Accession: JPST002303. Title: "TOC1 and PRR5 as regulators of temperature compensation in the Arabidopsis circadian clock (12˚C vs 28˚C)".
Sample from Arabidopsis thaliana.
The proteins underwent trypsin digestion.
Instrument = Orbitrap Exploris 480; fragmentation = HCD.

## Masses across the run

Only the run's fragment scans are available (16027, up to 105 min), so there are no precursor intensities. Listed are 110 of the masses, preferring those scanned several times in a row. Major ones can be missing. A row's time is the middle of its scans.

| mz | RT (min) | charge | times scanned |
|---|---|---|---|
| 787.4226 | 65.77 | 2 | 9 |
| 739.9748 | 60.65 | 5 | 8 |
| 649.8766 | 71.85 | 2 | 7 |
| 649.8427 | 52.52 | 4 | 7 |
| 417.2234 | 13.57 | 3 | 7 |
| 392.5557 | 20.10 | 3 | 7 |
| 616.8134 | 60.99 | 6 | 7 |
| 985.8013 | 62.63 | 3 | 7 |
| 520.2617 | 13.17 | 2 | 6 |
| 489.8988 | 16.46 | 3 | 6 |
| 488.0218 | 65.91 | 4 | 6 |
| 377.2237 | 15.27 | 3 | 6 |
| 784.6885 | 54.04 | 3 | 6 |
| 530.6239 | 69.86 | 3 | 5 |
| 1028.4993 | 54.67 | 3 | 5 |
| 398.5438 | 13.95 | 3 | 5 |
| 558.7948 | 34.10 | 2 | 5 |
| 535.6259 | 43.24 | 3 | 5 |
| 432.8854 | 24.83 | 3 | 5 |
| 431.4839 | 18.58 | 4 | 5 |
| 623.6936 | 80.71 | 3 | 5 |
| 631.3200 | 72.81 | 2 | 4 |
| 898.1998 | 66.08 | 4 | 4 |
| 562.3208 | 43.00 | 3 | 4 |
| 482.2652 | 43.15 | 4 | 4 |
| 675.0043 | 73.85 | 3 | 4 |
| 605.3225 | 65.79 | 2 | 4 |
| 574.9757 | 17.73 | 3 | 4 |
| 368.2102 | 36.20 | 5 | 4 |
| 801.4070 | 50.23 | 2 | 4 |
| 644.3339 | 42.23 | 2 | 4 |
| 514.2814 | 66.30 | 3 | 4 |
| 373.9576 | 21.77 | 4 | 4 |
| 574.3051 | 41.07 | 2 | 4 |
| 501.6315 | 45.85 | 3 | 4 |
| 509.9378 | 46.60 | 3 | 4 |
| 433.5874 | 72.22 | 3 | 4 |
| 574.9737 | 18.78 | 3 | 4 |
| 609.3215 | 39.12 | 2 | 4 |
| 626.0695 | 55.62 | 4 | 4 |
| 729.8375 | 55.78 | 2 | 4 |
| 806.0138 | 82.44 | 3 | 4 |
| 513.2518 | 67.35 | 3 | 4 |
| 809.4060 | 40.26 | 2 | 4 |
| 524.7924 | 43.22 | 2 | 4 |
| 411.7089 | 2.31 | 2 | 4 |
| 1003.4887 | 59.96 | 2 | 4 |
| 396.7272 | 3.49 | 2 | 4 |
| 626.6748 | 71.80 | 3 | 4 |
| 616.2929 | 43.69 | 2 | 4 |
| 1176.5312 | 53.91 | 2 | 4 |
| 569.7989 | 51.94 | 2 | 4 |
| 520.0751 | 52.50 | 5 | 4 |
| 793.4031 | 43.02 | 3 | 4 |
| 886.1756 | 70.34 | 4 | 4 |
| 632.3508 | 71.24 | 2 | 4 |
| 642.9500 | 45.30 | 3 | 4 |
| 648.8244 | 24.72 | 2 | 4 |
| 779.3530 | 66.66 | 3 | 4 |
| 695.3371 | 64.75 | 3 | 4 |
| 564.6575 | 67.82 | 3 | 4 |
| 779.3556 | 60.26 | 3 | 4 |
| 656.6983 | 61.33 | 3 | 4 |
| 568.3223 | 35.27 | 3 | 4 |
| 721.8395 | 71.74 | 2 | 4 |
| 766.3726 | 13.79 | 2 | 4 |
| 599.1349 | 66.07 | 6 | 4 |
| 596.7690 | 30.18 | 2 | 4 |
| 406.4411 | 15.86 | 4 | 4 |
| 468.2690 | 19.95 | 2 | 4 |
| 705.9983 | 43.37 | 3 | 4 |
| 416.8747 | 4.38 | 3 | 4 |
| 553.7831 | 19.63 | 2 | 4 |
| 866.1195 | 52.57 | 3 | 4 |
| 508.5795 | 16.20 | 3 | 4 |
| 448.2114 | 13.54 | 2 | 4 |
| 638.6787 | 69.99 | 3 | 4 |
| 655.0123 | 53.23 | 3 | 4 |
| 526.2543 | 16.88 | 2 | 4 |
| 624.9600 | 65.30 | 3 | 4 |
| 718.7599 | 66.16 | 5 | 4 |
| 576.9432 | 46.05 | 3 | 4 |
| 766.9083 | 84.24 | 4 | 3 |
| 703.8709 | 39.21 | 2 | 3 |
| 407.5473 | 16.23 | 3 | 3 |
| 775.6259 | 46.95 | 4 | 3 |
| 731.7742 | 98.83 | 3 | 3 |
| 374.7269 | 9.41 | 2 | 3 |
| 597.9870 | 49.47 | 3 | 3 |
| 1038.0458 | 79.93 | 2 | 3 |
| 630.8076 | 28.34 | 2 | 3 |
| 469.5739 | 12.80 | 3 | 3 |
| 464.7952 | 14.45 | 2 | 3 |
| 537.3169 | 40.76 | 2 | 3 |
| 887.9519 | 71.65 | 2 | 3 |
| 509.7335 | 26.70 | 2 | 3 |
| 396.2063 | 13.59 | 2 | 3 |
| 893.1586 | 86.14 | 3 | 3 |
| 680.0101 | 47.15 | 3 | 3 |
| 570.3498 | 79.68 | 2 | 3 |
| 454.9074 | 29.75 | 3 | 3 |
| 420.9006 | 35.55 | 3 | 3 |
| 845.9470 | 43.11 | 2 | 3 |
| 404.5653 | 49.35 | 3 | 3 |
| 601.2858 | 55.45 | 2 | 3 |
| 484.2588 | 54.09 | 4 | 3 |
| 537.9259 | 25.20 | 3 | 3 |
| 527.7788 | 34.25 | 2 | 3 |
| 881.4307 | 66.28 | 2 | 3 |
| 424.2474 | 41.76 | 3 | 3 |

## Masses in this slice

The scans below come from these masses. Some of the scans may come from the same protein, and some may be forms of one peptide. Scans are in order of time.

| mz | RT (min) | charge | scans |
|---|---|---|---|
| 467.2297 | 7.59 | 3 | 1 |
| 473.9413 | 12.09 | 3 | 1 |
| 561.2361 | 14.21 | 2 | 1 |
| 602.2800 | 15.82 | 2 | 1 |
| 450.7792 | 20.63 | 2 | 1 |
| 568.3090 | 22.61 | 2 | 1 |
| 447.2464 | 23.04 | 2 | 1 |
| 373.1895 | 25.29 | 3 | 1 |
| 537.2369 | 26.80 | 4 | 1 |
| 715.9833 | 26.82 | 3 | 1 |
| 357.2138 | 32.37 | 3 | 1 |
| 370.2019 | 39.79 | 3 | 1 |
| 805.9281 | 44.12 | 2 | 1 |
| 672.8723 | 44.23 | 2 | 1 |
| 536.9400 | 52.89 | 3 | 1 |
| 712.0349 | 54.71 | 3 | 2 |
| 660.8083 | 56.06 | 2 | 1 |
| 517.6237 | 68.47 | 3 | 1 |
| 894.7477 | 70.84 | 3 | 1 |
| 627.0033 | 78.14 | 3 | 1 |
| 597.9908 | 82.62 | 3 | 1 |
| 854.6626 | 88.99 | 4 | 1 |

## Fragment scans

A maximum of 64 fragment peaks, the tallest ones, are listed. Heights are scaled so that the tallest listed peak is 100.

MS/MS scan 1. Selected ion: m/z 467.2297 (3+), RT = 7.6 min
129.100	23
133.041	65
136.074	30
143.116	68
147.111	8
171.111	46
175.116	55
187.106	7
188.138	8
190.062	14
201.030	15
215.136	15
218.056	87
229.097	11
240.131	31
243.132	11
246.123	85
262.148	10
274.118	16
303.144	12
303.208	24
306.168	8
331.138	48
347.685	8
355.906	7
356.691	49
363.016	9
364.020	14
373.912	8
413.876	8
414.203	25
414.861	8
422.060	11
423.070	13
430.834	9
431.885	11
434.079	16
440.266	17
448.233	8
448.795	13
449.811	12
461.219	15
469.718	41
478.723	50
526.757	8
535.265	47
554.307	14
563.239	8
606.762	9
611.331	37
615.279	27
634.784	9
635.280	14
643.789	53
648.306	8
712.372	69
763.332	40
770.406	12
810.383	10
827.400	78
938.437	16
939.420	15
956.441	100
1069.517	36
Best hit: LGC(+57.02)IEDTGNHKR (confident)
From: Heat shock protein 90-5, chloroplastic (HSP90-5, Q9SIF2)
What each peak is:
129.100	23	?
133.041	65	imm C(cam)
136.074	30	?
143.116	68	a2
147.111	8	?
171.111	46	b2
175.116	55	y1
187.106	7	?
188.138	8	?
190.062	14	internal-GC(+57.02)-CO
201.030	15	?
215.136	15	internal-IE-CO
218.056	87	internal-GC(+57.02)
229.097	11	?
240.131	31	?
243.132	11	internal-IE
246.123	85	internal-C(+57.02)I-CO
262.148	10	?
274.118	16	internal-C(+57.02)I
303.144	12	a3
303.208	24	y2
306.168	8	y5++
331.138	48	b3
347.685	8	y6-H2O++
355.906	7	?
356.691	49	y6++
363.016	9	?
364.020	14	?
373.912	8	?
413.876	8	?
414.203	25	y7++
414.861	8	?
422.060	11	?
423.070	13	?
430.834	9	?
431.885	11	?
434.079	16	?
440.266	17	y3
448.233	8	?
448.795	13	?
449.811	12	?
461.219	15	prec-H2O+++
469.718	41	y8-H2O++
478.723	50	y8++
526.757	8	y9-NH3++
535.265	47	y9++
554.307	14	y4
563.239	8	?
606.762	9	y10-NH3++
611.331	37	y5
615.279	27	y10++
634.784	9	y11-H2O++
635.280	14	y11-NH3++
643.789	53	y11++
648.306	8	?
712.372	69	y6
763.332	40	?
770.406	12	?
810.383	10	?
827.400	78	y7
938.437	16	y8-H2O
939.420	15	y8-NH3
956.441	100	y8
1069.517	36	y9

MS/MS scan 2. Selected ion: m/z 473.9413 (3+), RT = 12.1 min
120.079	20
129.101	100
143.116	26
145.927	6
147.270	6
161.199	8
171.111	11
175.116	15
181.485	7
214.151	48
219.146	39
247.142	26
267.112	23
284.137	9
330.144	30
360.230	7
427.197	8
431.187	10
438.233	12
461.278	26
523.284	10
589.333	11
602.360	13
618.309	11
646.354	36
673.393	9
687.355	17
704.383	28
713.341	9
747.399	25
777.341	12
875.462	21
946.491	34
Best hit: KVFVAGATGQTGKR (confident)
From: Uncharacterized protein At2g34460, chloroplastic (At2g34460, Q8H124)
What each peak is:
120.079	20	imm F
129.101	100	?
143.116	26	?
145.927	6	?
147.270	6	?
161.199	8	?
171.111	11	?
175.116	15	y1
181.485	7	?
214.151	48	?
219.146	39	?
247.142	26	?
267.112	23	?
284.137	9	?
330.144	30	?
360.230	7	y3
427.197	8	?
431.187	10	?
438.233	12	y9++
461.278	26	y4
523.284	10	y11++
589.333	11	y5
602.360	13	b6
618.309	11	?
646.354	36	y6
673.393	9	b7
687.355	17	?
704.383	28	?
713.341	9	?
747.399	25	y7
777.341	12	?
875.462	21	y9
946.491	34	y10

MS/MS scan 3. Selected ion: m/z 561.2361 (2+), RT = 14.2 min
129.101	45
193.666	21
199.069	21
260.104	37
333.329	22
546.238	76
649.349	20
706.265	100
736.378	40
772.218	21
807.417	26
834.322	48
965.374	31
Best hit: GVMQC(+57.02)PNC(+57.02)R (confident)
From: hypothetical protein (At3g05545, A0A384L465)
What each peak is:
129.101	45	a2
193.666	21	?
199.069	21	?
260.104	37	internal-MQ
333.329	22	?
546.238	76	y4
649.349	20	?
706.265	100	y5
736.378	40	?
772.218	21	?
807.417	26	?
834.322	48	y6
965.374	31	y7

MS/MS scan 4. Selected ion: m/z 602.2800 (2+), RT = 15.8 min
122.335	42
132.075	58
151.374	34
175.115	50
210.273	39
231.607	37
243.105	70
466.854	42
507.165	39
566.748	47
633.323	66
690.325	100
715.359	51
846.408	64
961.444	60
Best hit: NQDGVMQAANR (tentative)
From: Uncharacterized protein T25B15_20 (T25B15_20, Q9FT57), if the peptide is right
What each peak is:
122.335	42	?
132.075	58	?
151.374	34	?
175.115	50	?
210.273	39	?
231.607	37	?
243.105	70	b2
466.854	42	?
507.165	39	?
566.748	47	?
633.323	66	?
690.325	100	y6
715.359	51	?
846.408	64	?
961.444	60	y9

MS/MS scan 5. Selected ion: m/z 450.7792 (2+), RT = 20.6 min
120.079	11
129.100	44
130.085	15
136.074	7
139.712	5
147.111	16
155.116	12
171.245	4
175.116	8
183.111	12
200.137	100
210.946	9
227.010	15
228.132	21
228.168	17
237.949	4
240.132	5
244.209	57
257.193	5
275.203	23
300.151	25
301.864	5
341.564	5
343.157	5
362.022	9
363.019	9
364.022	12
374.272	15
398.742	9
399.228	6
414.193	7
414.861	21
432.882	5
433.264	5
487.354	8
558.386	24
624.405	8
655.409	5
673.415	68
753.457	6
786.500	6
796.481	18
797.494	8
Best hit: NLDAIVKK (confident)
From: ATP synthase subunit O, mitochondrial (At5g13450, Q96251)
What each peak is:
120.079	11	?
129.100	44	y1-H2O
130.085	15	y1-NH3
136.074	7	?
139.712	5	?
147.111	16	y1
155.116	12	?
171.245	4	?
175.116	8	?
183.111	12	?
200.137	100	a2
210.946	9	?
227.010	15	?
228.132	21	b2
228.168	17	internal-VK
237.949	4	?
240.132	5	?
244.209	57	?
257.193	5	y2-H2O
275.203	23	y2
300.151	25	internal-LDA
301.864	5	?
341.564	5	?
343.157	5	b3
362.022	9	?
363.019	9	?
364.022	12	?
374.272	15	y3
398.742	9	?
399.228	6	?
414.193	7	b4
414.861	21	?
432.882	5	?
433.264	5	?
487.354	8	y4
558.386	24	y5
624.405	8	?
655.409	5	y6-H2O
673.415	68	y6
753.457	6	?
786.500	6	y7
796.481	18	?
797.494	8	?

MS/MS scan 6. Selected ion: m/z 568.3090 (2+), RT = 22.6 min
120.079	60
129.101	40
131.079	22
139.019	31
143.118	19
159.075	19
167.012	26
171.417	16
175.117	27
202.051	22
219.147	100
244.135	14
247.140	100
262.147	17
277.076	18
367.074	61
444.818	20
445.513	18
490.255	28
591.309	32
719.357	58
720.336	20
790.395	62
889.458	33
Best hit: VFVAGATGQTGK (fairly confident)
From: Uncharacterized protein At2g34460, chloroplastic (At2g34460, Q8H124)
What each peak is:
120.079	60	imm F
129.101	40	y1-H2O
131.079	22	internal-TG-CO
139.019	31	?
143.118	19	?
159.075	19	internal-TG
167.012	26	?
171.417	16	?
175.117	27	?
202.051	22	?
219.147	100	a2
244.135	14	?
247.140	100	b2
262.147	17	?
277.076	18	?
367.074	61	?
444.818	20	?
445.513	18	?
490.255	28	y5
591.309	32	?
719.357	58	y8
720.336	20	?
790.395	62	y9
889.458	33	y10

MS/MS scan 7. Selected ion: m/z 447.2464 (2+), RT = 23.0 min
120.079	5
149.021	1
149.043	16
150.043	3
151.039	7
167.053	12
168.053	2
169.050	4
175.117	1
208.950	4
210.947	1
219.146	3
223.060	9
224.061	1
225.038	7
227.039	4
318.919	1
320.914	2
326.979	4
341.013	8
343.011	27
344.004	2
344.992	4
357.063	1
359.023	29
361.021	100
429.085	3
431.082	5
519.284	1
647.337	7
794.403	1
Best hit: VFGAASSVR (fairly confident)
From: hypothetical protein (AT9943_LOCUS15131, A0A7G2EZC3)
What each peak is:
120.079	5	imm F
149.021	1	?
149.043	16	?
150.043	3	?
151.039	7	?
167.053	12	?
168.053	2	?
169.050	4	?
175.117	1	y1
208.950	4	?
210.947	1	?
219.146	3	a2
223.060	9	?
224.061	1	?
225.038	7	?
227.039	4	?
318.919	1	?
320.914	2	?
326.979	4	?
341.013	8	?
343.011	27	?
344.004	2	?
344.992	4	?
357.063	1	?
359.023	29	?
361.021	100	?
429.085	3	?
431.082	5	?
519.284	1	y5
647.337	7	y7
794.403	1	y8

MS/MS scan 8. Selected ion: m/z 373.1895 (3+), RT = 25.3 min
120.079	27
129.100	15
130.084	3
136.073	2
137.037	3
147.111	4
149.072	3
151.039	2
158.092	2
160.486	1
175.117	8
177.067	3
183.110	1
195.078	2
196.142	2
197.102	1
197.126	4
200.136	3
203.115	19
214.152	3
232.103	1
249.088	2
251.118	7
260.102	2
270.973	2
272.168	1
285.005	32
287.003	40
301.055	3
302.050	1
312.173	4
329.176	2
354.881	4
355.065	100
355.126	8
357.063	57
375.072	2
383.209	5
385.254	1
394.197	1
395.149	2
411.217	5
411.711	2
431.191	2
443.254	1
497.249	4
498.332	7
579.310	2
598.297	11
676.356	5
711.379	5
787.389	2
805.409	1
Best hit: FMQLTNAHR (confident)
From: ATP synthase subunit O, mitochondrial (At5g13450, Q96251)
What each peak is:
120.079	27	imm F
129.100	15	?
130.084	3	?
136.073	2	?
137.037	3	?
147.111	4	?
149.072	3	?
151.039	2	?
158.092	2	y1-NH3
160.486	1	?
175.117	8	y1
177.067	3	?
183.110	1	?
195.078	2	?
196.142	2	?
197.102	1	?
197.126	4	?
200.136	3	?
203.115	19	?
214.152	3	?
232.103	1	?
249.088	2	?
251.118	7	a2
260.102	2	?
270.973	2	?
272.168	1	?
285.005	32	?
287.003	40	?
301.055	3	?
302.050	1	?
312.173	4	y2
329.176	2	?
354.881	4	?
355.065	100	?
355.126	8	?
357.063	57	?
375.072	2	?
383.209	5	y3
385.254	1	?
394.197	1	?
395.149	2	?
411.217	5	y7-H2O++
411.711	2	y7-NH3++
431.191	2	?
443.254	1	?
497.249	4	y4
498.332	7	?
579.310	2	?
598.297	11	y5
676.356	5	?
711.379	5	y6
787.389	2	?
805.409	1	?

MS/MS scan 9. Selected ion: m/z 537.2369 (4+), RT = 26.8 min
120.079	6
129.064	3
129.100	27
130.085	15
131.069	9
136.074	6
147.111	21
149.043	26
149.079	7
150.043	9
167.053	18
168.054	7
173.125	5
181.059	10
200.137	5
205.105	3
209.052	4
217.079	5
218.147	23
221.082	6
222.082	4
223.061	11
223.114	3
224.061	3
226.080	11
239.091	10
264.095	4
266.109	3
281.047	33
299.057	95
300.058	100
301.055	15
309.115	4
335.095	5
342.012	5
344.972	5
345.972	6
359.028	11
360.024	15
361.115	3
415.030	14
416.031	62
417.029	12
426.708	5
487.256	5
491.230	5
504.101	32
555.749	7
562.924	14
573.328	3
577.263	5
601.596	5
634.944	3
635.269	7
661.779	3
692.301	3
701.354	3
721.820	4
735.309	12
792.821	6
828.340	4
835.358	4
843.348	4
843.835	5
Best hit: ENTDFRGTDEEYRDAEAK (fairly confident)
From: UDP-N-acetylmuramoyl-L-alanyl-D-glutamate--2,6-diaminopimelate ligase MurE homolog, chloroplastic (MURE, F4I3P9)
What each peak is:
120.079	6	imm F
129.064	3	?
129.100	27	y1-H2O
130.085	15	y1-NH3
131.069	9	?
136.074	6	imm Y
147.111	21	y1
149.043	26	?
149.079	7	?
150.043	9	?
167.053	18	?
168.054	7	?
173.125	5	?
181.059	10	?
200.137	5	y2-H2O
205.105	3	?
209.052	4	?
217.079	5	?
218.147	23	y2
221.082	6	?
222.082	4	?
223.061	11	?
223.114	3	?
224.061	3	?
226.080	11	b2-H2O
239.091	10	?
264.095	4	?
266.109	3	?
281.047	33	?
299.057	95	?
300.058	100	?
301.055	15	?
309.115	4	?
335.095	5	?
342.012	5	?
344.972	5	?
345.972	6	?
359.028	11	?
360.024	15	?
361.115	3	?
415.030	14	?
416.031	62	?
417.029	12	?
426.708	5	y7++
487.256	5	?
491.230	5	y8++
504.101	32	?
555.749	7	y9++
562.924	14	y14+++
573.328	3	?
577.263	5	?
601.596	5	?
634.944	3	y16+++
635.269	7	?
661.779	3	?
692.301	3	y12++
701.354	3	?
721.820	4	?
735.309	12	?
792.821	6	?
828.340	4	?
835.358	4	y14-NH3++
843.348	4	?
843.835	5	?

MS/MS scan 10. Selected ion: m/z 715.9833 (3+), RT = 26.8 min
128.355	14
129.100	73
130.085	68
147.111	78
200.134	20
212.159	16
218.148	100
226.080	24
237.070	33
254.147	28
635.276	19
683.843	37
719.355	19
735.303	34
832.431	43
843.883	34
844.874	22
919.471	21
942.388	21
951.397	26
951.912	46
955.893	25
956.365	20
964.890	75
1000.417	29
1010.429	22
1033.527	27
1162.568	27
Best hit: ENTDFRGTDEEYRDAEAK (tentative)
From: UDP-N-acetylmuramoyl-L-alanyl-D-glutamate--2,6-diaminopimelate ligase MurE homolog, chloroplastic (MURE, F4I3P9), if the peptide is right
What each peak is:
128.355	14	?
129.100	73	y1-H2O
130.085	68	y1-NH3
147.111	78	y1
200.134	20	?
212.159	16	?
218.148	100	y2
226.080	24	b2-H2O
237.070	33	?
254.147	28	?
635.276	19	?
683.843	37	?
719.355	19	?
735.303	34	?
832.431	43	?
843.883	34	y14++
844.874	22	?
919.471	21	?
942.388	21	?
951.397	26	?
951.912	46	y16++
955.893	25	b16-H2O++
956.365	20	b16-NH3++
964.890	75	b16++
1000.417	29	b17++
1010.429	22	?
1033.527	27	?
1162.568	27	?

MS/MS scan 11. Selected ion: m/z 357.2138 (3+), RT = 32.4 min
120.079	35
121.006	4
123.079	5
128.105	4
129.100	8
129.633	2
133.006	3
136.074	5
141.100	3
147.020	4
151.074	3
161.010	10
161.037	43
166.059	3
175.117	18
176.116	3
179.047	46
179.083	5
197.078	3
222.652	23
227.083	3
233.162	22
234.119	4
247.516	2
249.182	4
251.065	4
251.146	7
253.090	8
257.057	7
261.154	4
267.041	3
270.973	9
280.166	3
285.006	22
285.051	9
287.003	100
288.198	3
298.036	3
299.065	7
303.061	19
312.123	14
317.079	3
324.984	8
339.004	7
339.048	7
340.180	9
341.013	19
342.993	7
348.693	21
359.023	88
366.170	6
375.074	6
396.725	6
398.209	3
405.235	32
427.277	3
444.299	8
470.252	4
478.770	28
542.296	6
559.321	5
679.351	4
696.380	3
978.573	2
Best hit: LFLHDIRR (confident)
From: UDP-N-acetylmuramoyl-L-alanyl-D-glutamate--2,6-diaminopimelate ligase MurE homolog, chloroplastic (MURE, F4I3P9)
What each peak is:
120.079	35	imm F
121.006	4	?
123.079	5	?
128.105	4	?
129.100	8	?
129.633	2	?
133.006	3	?
136.074	5	?
141.100	3	?
147.020	4	?
151.074	3	?
161.010	10	?
161.037	43	?
166.059	3	?
175.117	18	y1
176.116	3	?
179.047	46	?
179.083	5	?
197.078	3	?
222.652	23	y3++
227.083	3	?
233.162	22	a2
234.119	4	?
247.516	2	?
249.182	4	?
251.065	4	?
251.146	7	?
253.090	8	?
257.057	7	?
261.154	4	b2
267.041	3	?
270.973	9	?
280.166	3	y4++
285.006	22	?
285.051	9	?
287.003	100	?
288.198	3	?
298.036	3	?
299.065	7	?
303.061	19	?
312.123	14	?
317.079	3	?
324.984	8	?
339.004	7	?
339.048	7	?
340.180	9	y5-NH3++
341.013	19	?
342.993	7	?
348.693	21	y5++
359.023	88	?
366.170	6	internal-LHD
375.074	6	?
396.725	6	y6-NH3++
398.209	3	?
405.235	32	y6++
427.277	3	?
444.299	8	y3
470.252	4	y7-NH3++
478.770	28	y7++
542.296	6	y4-NH3
559.321	5	y4
679.351	4	y5-NH3
696.380	3	y5
978.573	2	?

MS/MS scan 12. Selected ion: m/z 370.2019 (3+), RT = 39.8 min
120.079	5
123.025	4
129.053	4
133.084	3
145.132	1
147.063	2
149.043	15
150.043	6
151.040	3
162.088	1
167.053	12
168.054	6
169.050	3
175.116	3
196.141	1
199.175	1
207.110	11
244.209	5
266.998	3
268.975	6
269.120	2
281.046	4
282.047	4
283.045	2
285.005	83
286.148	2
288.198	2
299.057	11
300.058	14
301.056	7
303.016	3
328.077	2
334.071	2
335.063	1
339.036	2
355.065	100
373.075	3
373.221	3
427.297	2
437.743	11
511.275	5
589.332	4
Best hit: SFERPFGIR (fairly confident)
From: Uncharacterized protein T25B15_20 (T25B15_20, Q9FT57)
What each peak is:
120.079	5	imm F
123.025	4	?
129.053	4	?
133.084	3	?
145.132	1	?
147.063	2	?
149.043	15	?
150.043	6	?
151.040	3	?
162.088	1	?
167.053	12	?
168.054	6	?
169.050	3	?
175.116	3	y1
196.141	1	?
199.175	1	?
207.110	11	a2
244.209	5	?
266.998	3	?
268.975	6	?
269.120	2	?
281.046	4	?
282.047	4	?
283.045	2	?
285.005	83	?
286.148	2	?
288.198	2	y2
299.057	11	?
300.058	14	?
301.056	7	?
303.016	3	?
328.077	2	?
334.071	2	?
335.063	1	?
339.036	2	?
355.065	100	?
373.075	3	?
373.221	3	y6++
427.297	2	?
437.743	11	y7++
511.275	5	y8++
589.332	4	y5

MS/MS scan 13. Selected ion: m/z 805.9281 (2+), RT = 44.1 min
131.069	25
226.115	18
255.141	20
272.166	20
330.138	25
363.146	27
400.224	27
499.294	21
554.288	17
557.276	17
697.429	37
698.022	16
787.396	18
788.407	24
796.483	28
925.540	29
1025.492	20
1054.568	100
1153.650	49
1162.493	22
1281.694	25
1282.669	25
Best hit: NSQQVEEVVVVQPR (confident)
From: procollagen-proline 4-dioxygenase (AT9943_LOCUS12296, A0A7G2ERG3)
What each peak is:
131.069	25	?
226.115	18	internal-QP
255.141	20	y2-NH3
272.166	20	y2
330.138	25	b3
363.146	27	?
400.224	27	y3
499.294	21	y4
554.288	17	?
557.276	17	?
697.429	37	y6
698.022	16	?
787.396	18	?
788.407	24	?
796.483	28	?
925.540	29	y8
1025.492	20	?
1054.568	100	y9
1153.650	49	y10
1162.493	22	?
1281.694	25	y11
1282.669	25	?

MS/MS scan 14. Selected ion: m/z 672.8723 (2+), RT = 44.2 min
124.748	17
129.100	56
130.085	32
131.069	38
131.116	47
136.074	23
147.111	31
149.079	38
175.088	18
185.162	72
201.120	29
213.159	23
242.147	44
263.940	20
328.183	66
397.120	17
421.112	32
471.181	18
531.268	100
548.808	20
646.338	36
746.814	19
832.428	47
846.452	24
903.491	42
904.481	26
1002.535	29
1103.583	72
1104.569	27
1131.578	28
Best hit: IQTGLTSLPESAK (fairly confident)
From: Uncharacterized protein T25B15_20 (T25B15_20, Q9FT57)
What each peak is:
124.748	17	?
129.100	56	y1-H2O
130.085	32	y1-NH3
131.069	38	?
131.116	47	?
136.074	23	?
147.111	31	y1
149.079	38	?
175.088	18	?
185.162	72	?
201.120	29	y2-NH3
213.159	23	?
242.147	44	b2
263.940	20	?
328.183	66	?
397.120	17	?
421.112	32	?
471.181	18	?
531.268	100	y5
548.808	20	?
646.338	36	?
746.814	19	?
832.428	47	y8
846.452	24	?
903.491	42	?
904.481	26	?
1002.535	29	y10
1103.583	72	y11
1104.569	27	?
1131.578	28	?

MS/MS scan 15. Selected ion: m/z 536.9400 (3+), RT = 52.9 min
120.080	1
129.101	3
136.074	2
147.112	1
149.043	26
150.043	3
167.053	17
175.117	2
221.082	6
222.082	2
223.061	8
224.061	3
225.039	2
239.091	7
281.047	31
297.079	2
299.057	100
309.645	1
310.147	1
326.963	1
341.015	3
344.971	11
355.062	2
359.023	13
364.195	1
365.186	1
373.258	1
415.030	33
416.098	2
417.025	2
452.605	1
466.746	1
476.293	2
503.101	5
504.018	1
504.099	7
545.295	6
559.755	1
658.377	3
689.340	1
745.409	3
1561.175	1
Best hit: DKGM(+15.99)IGM(+15.99)VSIGDVVR (fairly confident)
From: CBS domain-containing protein CBSX3, mitochondrial (CBSX3, Q9LEV3)
What each peak is:
120.080	1	?
129.101	3	?
136.074	2	?
147.112	1	?
149.043	26	?
150.043	3	?
167.053	17	?
175.117	2	y1
221.082	6	?
222.082	2	?
223.061	8	?
224.061	3	?
225.039	2	?
239.091	7	?
281.047	31	?
297.079	2	?
299.057	100	?
309.645	1	b6++
310.147	1	?
326.963	1	?
341.015	3	?
344.971	11	?
355.062	2	?
359.023	13	?
364.195	1	?
365.186	1	?
373.258	1	?
415.030	33	?
416.098	2	?
417.025	2	?
452.605	1	?
466.746	1	?
476.293	2	?
503.101	5	?
504.018	1	?
504.099	7	?
545.295	6	y5
559.755	1	?
658.377	3	y6
689.340	1	?
745.409	3	y7
1561.175	1	?

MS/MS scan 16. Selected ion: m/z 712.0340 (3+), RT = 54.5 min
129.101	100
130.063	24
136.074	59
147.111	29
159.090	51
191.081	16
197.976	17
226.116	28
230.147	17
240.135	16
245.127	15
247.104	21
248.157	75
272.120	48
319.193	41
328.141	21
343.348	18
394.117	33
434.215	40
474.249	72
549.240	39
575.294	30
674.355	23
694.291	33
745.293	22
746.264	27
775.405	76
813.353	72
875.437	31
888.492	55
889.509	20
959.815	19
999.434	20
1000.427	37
Best hit: VGDIM(+15.99)TEENKLITVTPETK (fairly confident)
From: CBS domain-containing protein CBSX3, mitochondrial (CBSX3, Q9LEV3)
What each peak is:
129.101	100	a2
130.063	24	?
136.074	59	?
147.111	29	y1
159.090	51	?
191.081	16	?
197.976	17	?
226.116	28	?
230.147	17	y2-H2O
240.135	16	?
245.127	15	?
247.104	21	?
248.157	75	y2
272.120	48	b3
319.193	41	?
328.141	21	?
343.348	18	?
394.117	33	?
434.215	40	?
474.249	72	y4
549.240	39	?
575.294	30	y5
674.355	23	y6
694.291	33	?
745.293	22	?
746.264	27	?
775.405	76	y7
813.353	72	?
875.437	31	y15++
888.492	55	y8
889.509	20	?
959.815	19	?
999.434	20	?
1000.427	37	?

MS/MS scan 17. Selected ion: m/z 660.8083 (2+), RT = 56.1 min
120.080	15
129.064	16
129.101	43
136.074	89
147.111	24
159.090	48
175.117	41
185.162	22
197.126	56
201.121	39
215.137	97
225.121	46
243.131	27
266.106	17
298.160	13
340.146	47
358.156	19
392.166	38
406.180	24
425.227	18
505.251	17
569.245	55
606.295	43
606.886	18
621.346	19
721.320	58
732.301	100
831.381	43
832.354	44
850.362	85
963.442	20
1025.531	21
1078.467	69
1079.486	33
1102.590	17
Best hit: EIDIEDTLGC(+57.02)R (confident)
From: UDP-N-acetylmuramoyl-L-alanyl-D-glutamate--2,6-diaminopimelate ligase MurE homolog, chloroplastic (MURE, F4I3P9)
What each peak is:
120.080	15	?
129.064	16	?
129.101	43	?
136.074	89	?
147.111	24	?
159.090	48	?
175.117	41	y1
185.162	22	?
197.126	56	?
201.121	39	?
215.137	97	a2
225.121	46	b2-H2O
243.131	27	b2
266.106	17	?
298.160	13	?
340.146	47	b3-H2O
358.156	19	b3
392.166	38	y3
406.180	24	?
425.227	18	?
505.251	17	y4
569.245	55	?
606.295	43	y5
606.886	18	?
621.346	19	?
721.320	58	y6
732.301	100	?
831.381	43	?
832.354	44	y7-H2O
850.362	85	y7
963.442	20	y8
1025.531	21	?
1078.467	69	y9
1079.486	33	?
1102.590	17	?

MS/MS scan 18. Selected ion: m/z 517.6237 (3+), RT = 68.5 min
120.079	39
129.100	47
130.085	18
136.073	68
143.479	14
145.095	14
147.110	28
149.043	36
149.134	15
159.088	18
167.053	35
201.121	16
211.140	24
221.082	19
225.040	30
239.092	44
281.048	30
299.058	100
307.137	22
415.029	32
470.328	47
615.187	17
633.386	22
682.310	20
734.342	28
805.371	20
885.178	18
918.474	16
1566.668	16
Best hit: ATERFEAIYPLLK (fairly confident)
From: At1g70770 (F15H11.2, Q9S791)
What each peak is:
120.079	39	imm F
129.100	47	y1-H2O
130.085	18	y1-NH3
136.073	68	imm Y
143.479	14	?
145.095	14	a2
147.110	28	y1
149.043	36	?
149.134	15	?
159.088	18	?
167.053	35	?
201.121	16	?
211.140	24	?
221.082	19	?
225.040	30	?
239.092	44	?
281.048	30	?
299.058	100	?
307.137	22	?
415.029	32	?
470.328	47	y4
615.187	17	?
633.386	22	y5
682.310	20	?
734.342	28	b6
805.371	20	b7
885.178	18	?
918.474	16	?
1566.668	16	?

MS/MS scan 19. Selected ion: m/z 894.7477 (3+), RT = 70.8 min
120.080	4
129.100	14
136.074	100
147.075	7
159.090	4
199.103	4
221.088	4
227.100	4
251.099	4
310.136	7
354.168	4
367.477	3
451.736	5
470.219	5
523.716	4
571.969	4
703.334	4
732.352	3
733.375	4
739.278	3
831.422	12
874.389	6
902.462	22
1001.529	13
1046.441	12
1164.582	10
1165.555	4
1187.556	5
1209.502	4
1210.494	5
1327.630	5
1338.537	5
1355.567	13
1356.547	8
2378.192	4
Best hit: KFGGNEVVAVYYPEDKFEQGDYGA (fairly confident)
From: Splicing factor U2af large subunit A (U2AF65A, O23212)
What each peak is:
120.080	4	imm F
129.100	14	?
136.074	100	imm Y
147.075	7	y2
159.090	4	?
199.103	4	internal-PE-CO
221.088	4	internal-YG
227.100	4	internal-PE
251.099	4	?
310.136	7	y3
354.168	4	?
367.477	3	?
451.736	5	b9++
470.219	5	internal-PEDK
523.716	4	?
571.969	4	?
703.334	4	?
732.352	3	b7
733.375	4	?
739.278	3	y7
831.422	12	b8
874.389	6	?
902.462	22	b9
1001.529	13	b10
1046.441	12	?
1164.582	10	b11
1165.555	4	?
1187.556	5	?
1209.502	4	?
1210.494	5	?
1327.630	5	?
1338.537	5	y12-NH3
1355.567	13	y12
1356.547	8	?
2378.192	4	?

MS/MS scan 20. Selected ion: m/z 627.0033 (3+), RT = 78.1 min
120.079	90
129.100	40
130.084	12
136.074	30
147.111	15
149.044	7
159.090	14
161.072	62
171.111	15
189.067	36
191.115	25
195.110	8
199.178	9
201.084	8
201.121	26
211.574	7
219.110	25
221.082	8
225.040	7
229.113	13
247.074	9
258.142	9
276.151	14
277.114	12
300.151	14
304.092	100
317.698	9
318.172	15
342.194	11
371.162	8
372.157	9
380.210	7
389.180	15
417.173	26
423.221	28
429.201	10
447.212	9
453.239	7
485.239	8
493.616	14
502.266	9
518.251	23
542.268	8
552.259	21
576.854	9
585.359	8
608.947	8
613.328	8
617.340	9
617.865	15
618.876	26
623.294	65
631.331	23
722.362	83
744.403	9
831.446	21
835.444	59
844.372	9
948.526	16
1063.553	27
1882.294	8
Best hit: FAEPTKNFLSLLAENGK (fairly confident)
From: ATP synthase subunit O, mitochondrial (At5g13450, Q96251)
What each peak is:
120.079	90	imm F
129.100	40	y1-H2O
130.084	12	y1-NH3
136.074	30	?
147.111	15	y1
149.044	7	?
159.090	14	?
161.072	62	?
171.111	15	?
189.067	36	?
191.115	25	a2
195.110	8	?
199.178	9	?
201.084	8	?
201.121	26	?
211.574	7	?
219.110	25	b2
221.082	8	?
225.040	7	?
229.113	13	?
247.074	9	?
258.142	9	?
276.151	14	?
277.114	12	?
300.151	14	?
304.092	100	?
317.698	9	?
318.172	15	y3
342.194	11	?
371.162	8	?
372.157	9	?
380.210	7	?
389.180	15	?
417.173	26	?
423.221	28	?
429.201	10	y4-H2O
447.212	9	y4
453.239	7	?
485.239	8	?
493.616	14	?
502.266	9	?
518.251	23	y5
542.268	8	?
552.259	21	?
576.854	9	?
585.359	8	?
608.947	8	?
613.328	8	y6-H2O
617.340	9	?
617.865	15	?
618.876	26	?
623.294	65	?
631.331	23	y6
722.362	83	?
744.403	9	?
831.446	21	y8
835.444	59	?
844.372	9	?
948.526	16	?
1063.553	27	?
1882.294	8	?
Probably co-isolated: GMDLLVAEFEK, 2+, precursor 626.32. Ions: 189.067 b2, 276.151 y2, 304.092 b3, 417.173 b4, 423.221 y3, 552.259 y4, 623.294 y5, 722.362 y6, 835.444 y7, 948.526 y8, 1063.553 y9

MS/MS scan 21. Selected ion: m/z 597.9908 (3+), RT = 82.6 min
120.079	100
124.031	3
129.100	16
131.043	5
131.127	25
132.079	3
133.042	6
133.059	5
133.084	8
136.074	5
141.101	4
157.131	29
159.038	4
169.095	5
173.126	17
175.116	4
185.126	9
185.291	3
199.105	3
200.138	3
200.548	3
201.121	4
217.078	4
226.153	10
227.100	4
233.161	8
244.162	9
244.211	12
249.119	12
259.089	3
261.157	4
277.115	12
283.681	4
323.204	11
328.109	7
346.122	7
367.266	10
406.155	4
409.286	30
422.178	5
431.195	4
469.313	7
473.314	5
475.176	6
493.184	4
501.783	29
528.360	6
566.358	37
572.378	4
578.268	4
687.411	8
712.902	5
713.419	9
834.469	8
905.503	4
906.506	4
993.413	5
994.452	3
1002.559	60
Best hit: ALFEESIPAFDVLGKR (confident)
From: Glyoxylate/succinic semialdehyde reductase 1 (GLYR1, Q9LSV0)
What each peak is:
120.079	100	imm F
124.031	3	?
129.100	16	?
131.043	5	?
131.127	25	?
132.079	3	?
133.042	6	?
133.059	5	?
133.084	8	?
136.074	5	?
141.101	4	internal-PA-CO
157.131	29	a2
159.038	4	?
169.095	5	internal-PA
173.126	17	internal-SI-CO
175.116	4	y1
185.126	9	b2
185.291	3	?
199.105	3	?
200.138	3	?
200.548	3	?
201.121	4	internal-SI
217.078	4	internal-ES
226.153	10	?
227.100	4	?
233.161	8	internal-LF-CO
244.162	9	?
244.211	12	?
249.119	12	internal-FE-CO
259.089	3	internal-EE
261.157	4	internal-LF
277.115	12	internal-FE
283.681	4	?
323.204	11	?
328.109	7	internal-EES-H2O
346.122	7	internal-EES
367.266	10	?
406.155	4	internal-FEE
409.286	30	?
422.178	5	?
431.195	4	?
469.313	7	?
473.314	5	y4
475.176	6	?
493.184	4	internal-FEES
501.783	29	y9++
528.360	6	?
566.358	37	?
572.378	4	y5
578.268	4	?
687.411	8	y6
712.902	5	?
713.419	9	?
834.469	8	y7
905.503	4	y8
906.506	4	y8 isotope
993.413	5	?
994.452	3	?
1002.559	60	y9

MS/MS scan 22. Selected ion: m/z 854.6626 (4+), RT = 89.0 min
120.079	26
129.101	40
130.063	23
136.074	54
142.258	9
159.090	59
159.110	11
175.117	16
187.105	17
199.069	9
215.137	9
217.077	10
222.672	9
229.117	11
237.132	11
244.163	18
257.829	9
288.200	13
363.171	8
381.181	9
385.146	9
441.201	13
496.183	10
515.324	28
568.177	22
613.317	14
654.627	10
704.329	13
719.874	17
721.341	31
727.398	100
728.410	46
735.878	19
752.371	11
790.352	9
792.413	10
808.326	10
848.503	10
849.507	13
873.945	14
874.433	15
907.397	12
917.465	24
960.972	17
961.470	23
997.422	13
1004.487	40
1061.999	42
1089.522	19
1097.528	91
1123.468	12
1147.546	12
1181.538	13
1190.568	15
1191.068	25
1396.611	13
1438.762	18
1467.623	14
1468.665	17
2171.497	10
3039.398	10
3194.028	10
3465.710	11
Best hit: SDKQYVWESVADSSSYLIREETDPDNILR (confident)
From: Heat shock protein 90-5, chloroplastic (HSP90-5, Q9SIF2)
What each peak is:
120.079	26	?
129.101	40	?
130.063	23	?
136.074	54	imm Y
142.258	9	?
159.090	59	imm W
159.110	11	internal-SV-CO
175.117	16	y1
187.105	17	internal-SV
199.069	9	?
215.137	9	?
217.077	10	?
222.672	9	?
229.117	11	?
237.132	11	?
244.163	18	?
257.829	9	?
288.200	13	y2
363.171	8	?
381.181	9	?
385.146	9	?
441.201	13	b4-H2O
496.183	10	?
515.324	28	y4
568.177	22	?
613.317	14	y5-NH3
654.627	10	?
704.329	13	b6-NH3
719.874	17	?
721.341	31	b6
727.398	100	y6
728.410	46	?
735.878	19	y12++
752.371	11	?
790.352	9	?
792.413	10	y13++
808.326	10	?
848.503	10	?
849.507	13	?
873.945	14	y14++
874.433	15	?
907.397	12	?
917.465	24	y15++
960.972	17	y16++
961.470	23	y16++ isotope
997.422	13	?
1004.487	40	y17++
1061.999	42	y18++
1089.522	19	?
1097.528	91	y19++
1123.468	12	?
1147.546	12	?
1181.538	13	?
1190.568	15	y21++
1191.068	25	y21++ isotope
1396.611	13	?
1438.762	18	?
1467.623	14	?
1468.665	17	?
2171.497	10	?
3039.398	10	?
3194.028	10	?
3465.710	11	?

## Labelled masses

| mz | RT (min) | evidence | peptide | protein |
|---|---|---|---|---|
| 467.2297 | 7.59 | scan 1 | LGC(+57.02)IEDTGNHKR | HSP90-5 |
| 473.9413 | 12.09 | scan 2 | KVFVAGATGQTGKR | At2g34460 |
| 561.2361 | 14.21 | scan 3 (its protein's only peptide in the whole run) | GVMQC(+57.02)PNC(+57.02)R | hypothetical protein (A0A384L465) (rests on one peptide) |
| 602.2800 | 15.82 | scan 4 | NQDGVMQAANR (uncertain) | Uncharacterized protein T25B15_20 (Q9FT57), if the peptide is right |
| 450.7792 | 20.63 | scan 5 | NLDAIVKK | At5g13450 |
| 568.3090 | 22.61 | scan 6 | VFVAGATGQTGK | At2g34460 |
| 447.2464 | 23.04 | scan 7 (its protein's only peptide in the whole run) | VFGAASSVR | hypothetical protein (A0A7G2EZC3) (rests on one peptide) |
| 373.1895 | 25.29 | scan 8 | FMQLTNAHR | At5g13450 |
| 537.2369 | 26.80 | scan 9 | ENTDFRGTDEEYRDAEAK | MURE |
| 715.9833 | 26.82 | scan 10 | ENTDFRGTDEEYRDAEAK (uncertain) | MURE, if the peptide is right |
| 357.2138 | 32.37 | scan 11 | LFLHDIRR | MURE |
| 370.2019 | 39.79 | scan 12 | SFERPFGIR | Uncharacterized protein T25B15_20 (Q9FT57) |
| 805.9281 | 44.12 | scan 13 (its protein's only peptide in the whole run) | NSQQVEEVVVVQPR | procollagen-proline 4-dioxygenase (A0A7G2ERG3) (rests on one peptide) |
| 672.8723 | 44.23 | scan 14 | IQTGLTSLPESAK | Uncharacterized protein T25B15_20 (Q9FT57) |
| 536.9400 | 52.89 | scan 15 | DKGM(+15.99)IGM(+15.99)VSIGDVVR | CBSX3 |
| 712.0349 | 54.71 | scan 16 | VGDIM(+15.99)TEENKLITVTPETK | CBSX3 |
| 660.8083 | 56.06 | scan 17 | EIDIEDTLGC(+57.02)R | MURE |
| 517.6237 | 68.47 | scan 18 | ATERFEAIYPLLK | F15H11.2 |
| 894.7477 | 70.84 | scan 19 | KFGGNEVVAVYYPEDKFEQGDYGA | U2AF65A |
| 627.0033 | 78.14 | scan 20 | FAEPTKNFLSLLAENGK | At5g13450 |
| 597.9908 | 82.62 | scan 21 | ALFEESIPAFDVLGKR | GLYR1 |
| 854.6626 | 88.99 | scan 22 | SDKQYVWESVADSSSYLIREETDPDNILR | HSP90-5 |

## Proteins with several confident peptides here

- Scans 1 and 22: 2 peptides of Heat shock protein 90-5, chloroplastic (HSP90-5, Q9SIF2). These scans cover residues 220-248 and 490-501 of its 780 residues.
- Scans 2 and 6: 2 peptides of Uncharacterized protein At2g34460, chloroplastic (At2g34460, Q8H124). These scans cover residues 48-61 of its 280 residues.
- Scans 5, 8 and 20: 3 peptides of ATP synthase subunit O, mitochondrial (At5g13450, Q96251). These scans cover residues 121-137 and 140-156 of its 238 residues.
- Scans 9, 11 and 17: 3 peptides of UDP-N-acetylmuramoyl-L-alanyl-D-glutamate--2,6-diaminopimelate ligase MurE homolog, chloroplastic (MURE, F4I3P9). These scans cover residues 307-317, 448-465 and 695-702 of its 772 residues. Scan 10 may belong here too.
- Scans 12 and 14: 2 peptides of Uncharacterized protein T25B15_20 (T25B15_20, Q9FT57). These scans cover residues 153-161 and 1601-1613 of its 1677 residues. Scan 4 may belong here too.
- Scans 15 and 16: 2 peptides of CBS domain-containing protein CBSX3, mitochondrial (CBSX3, Q9LEV3). These scans cover residues 132-150 and 171-185 of its 206 residues.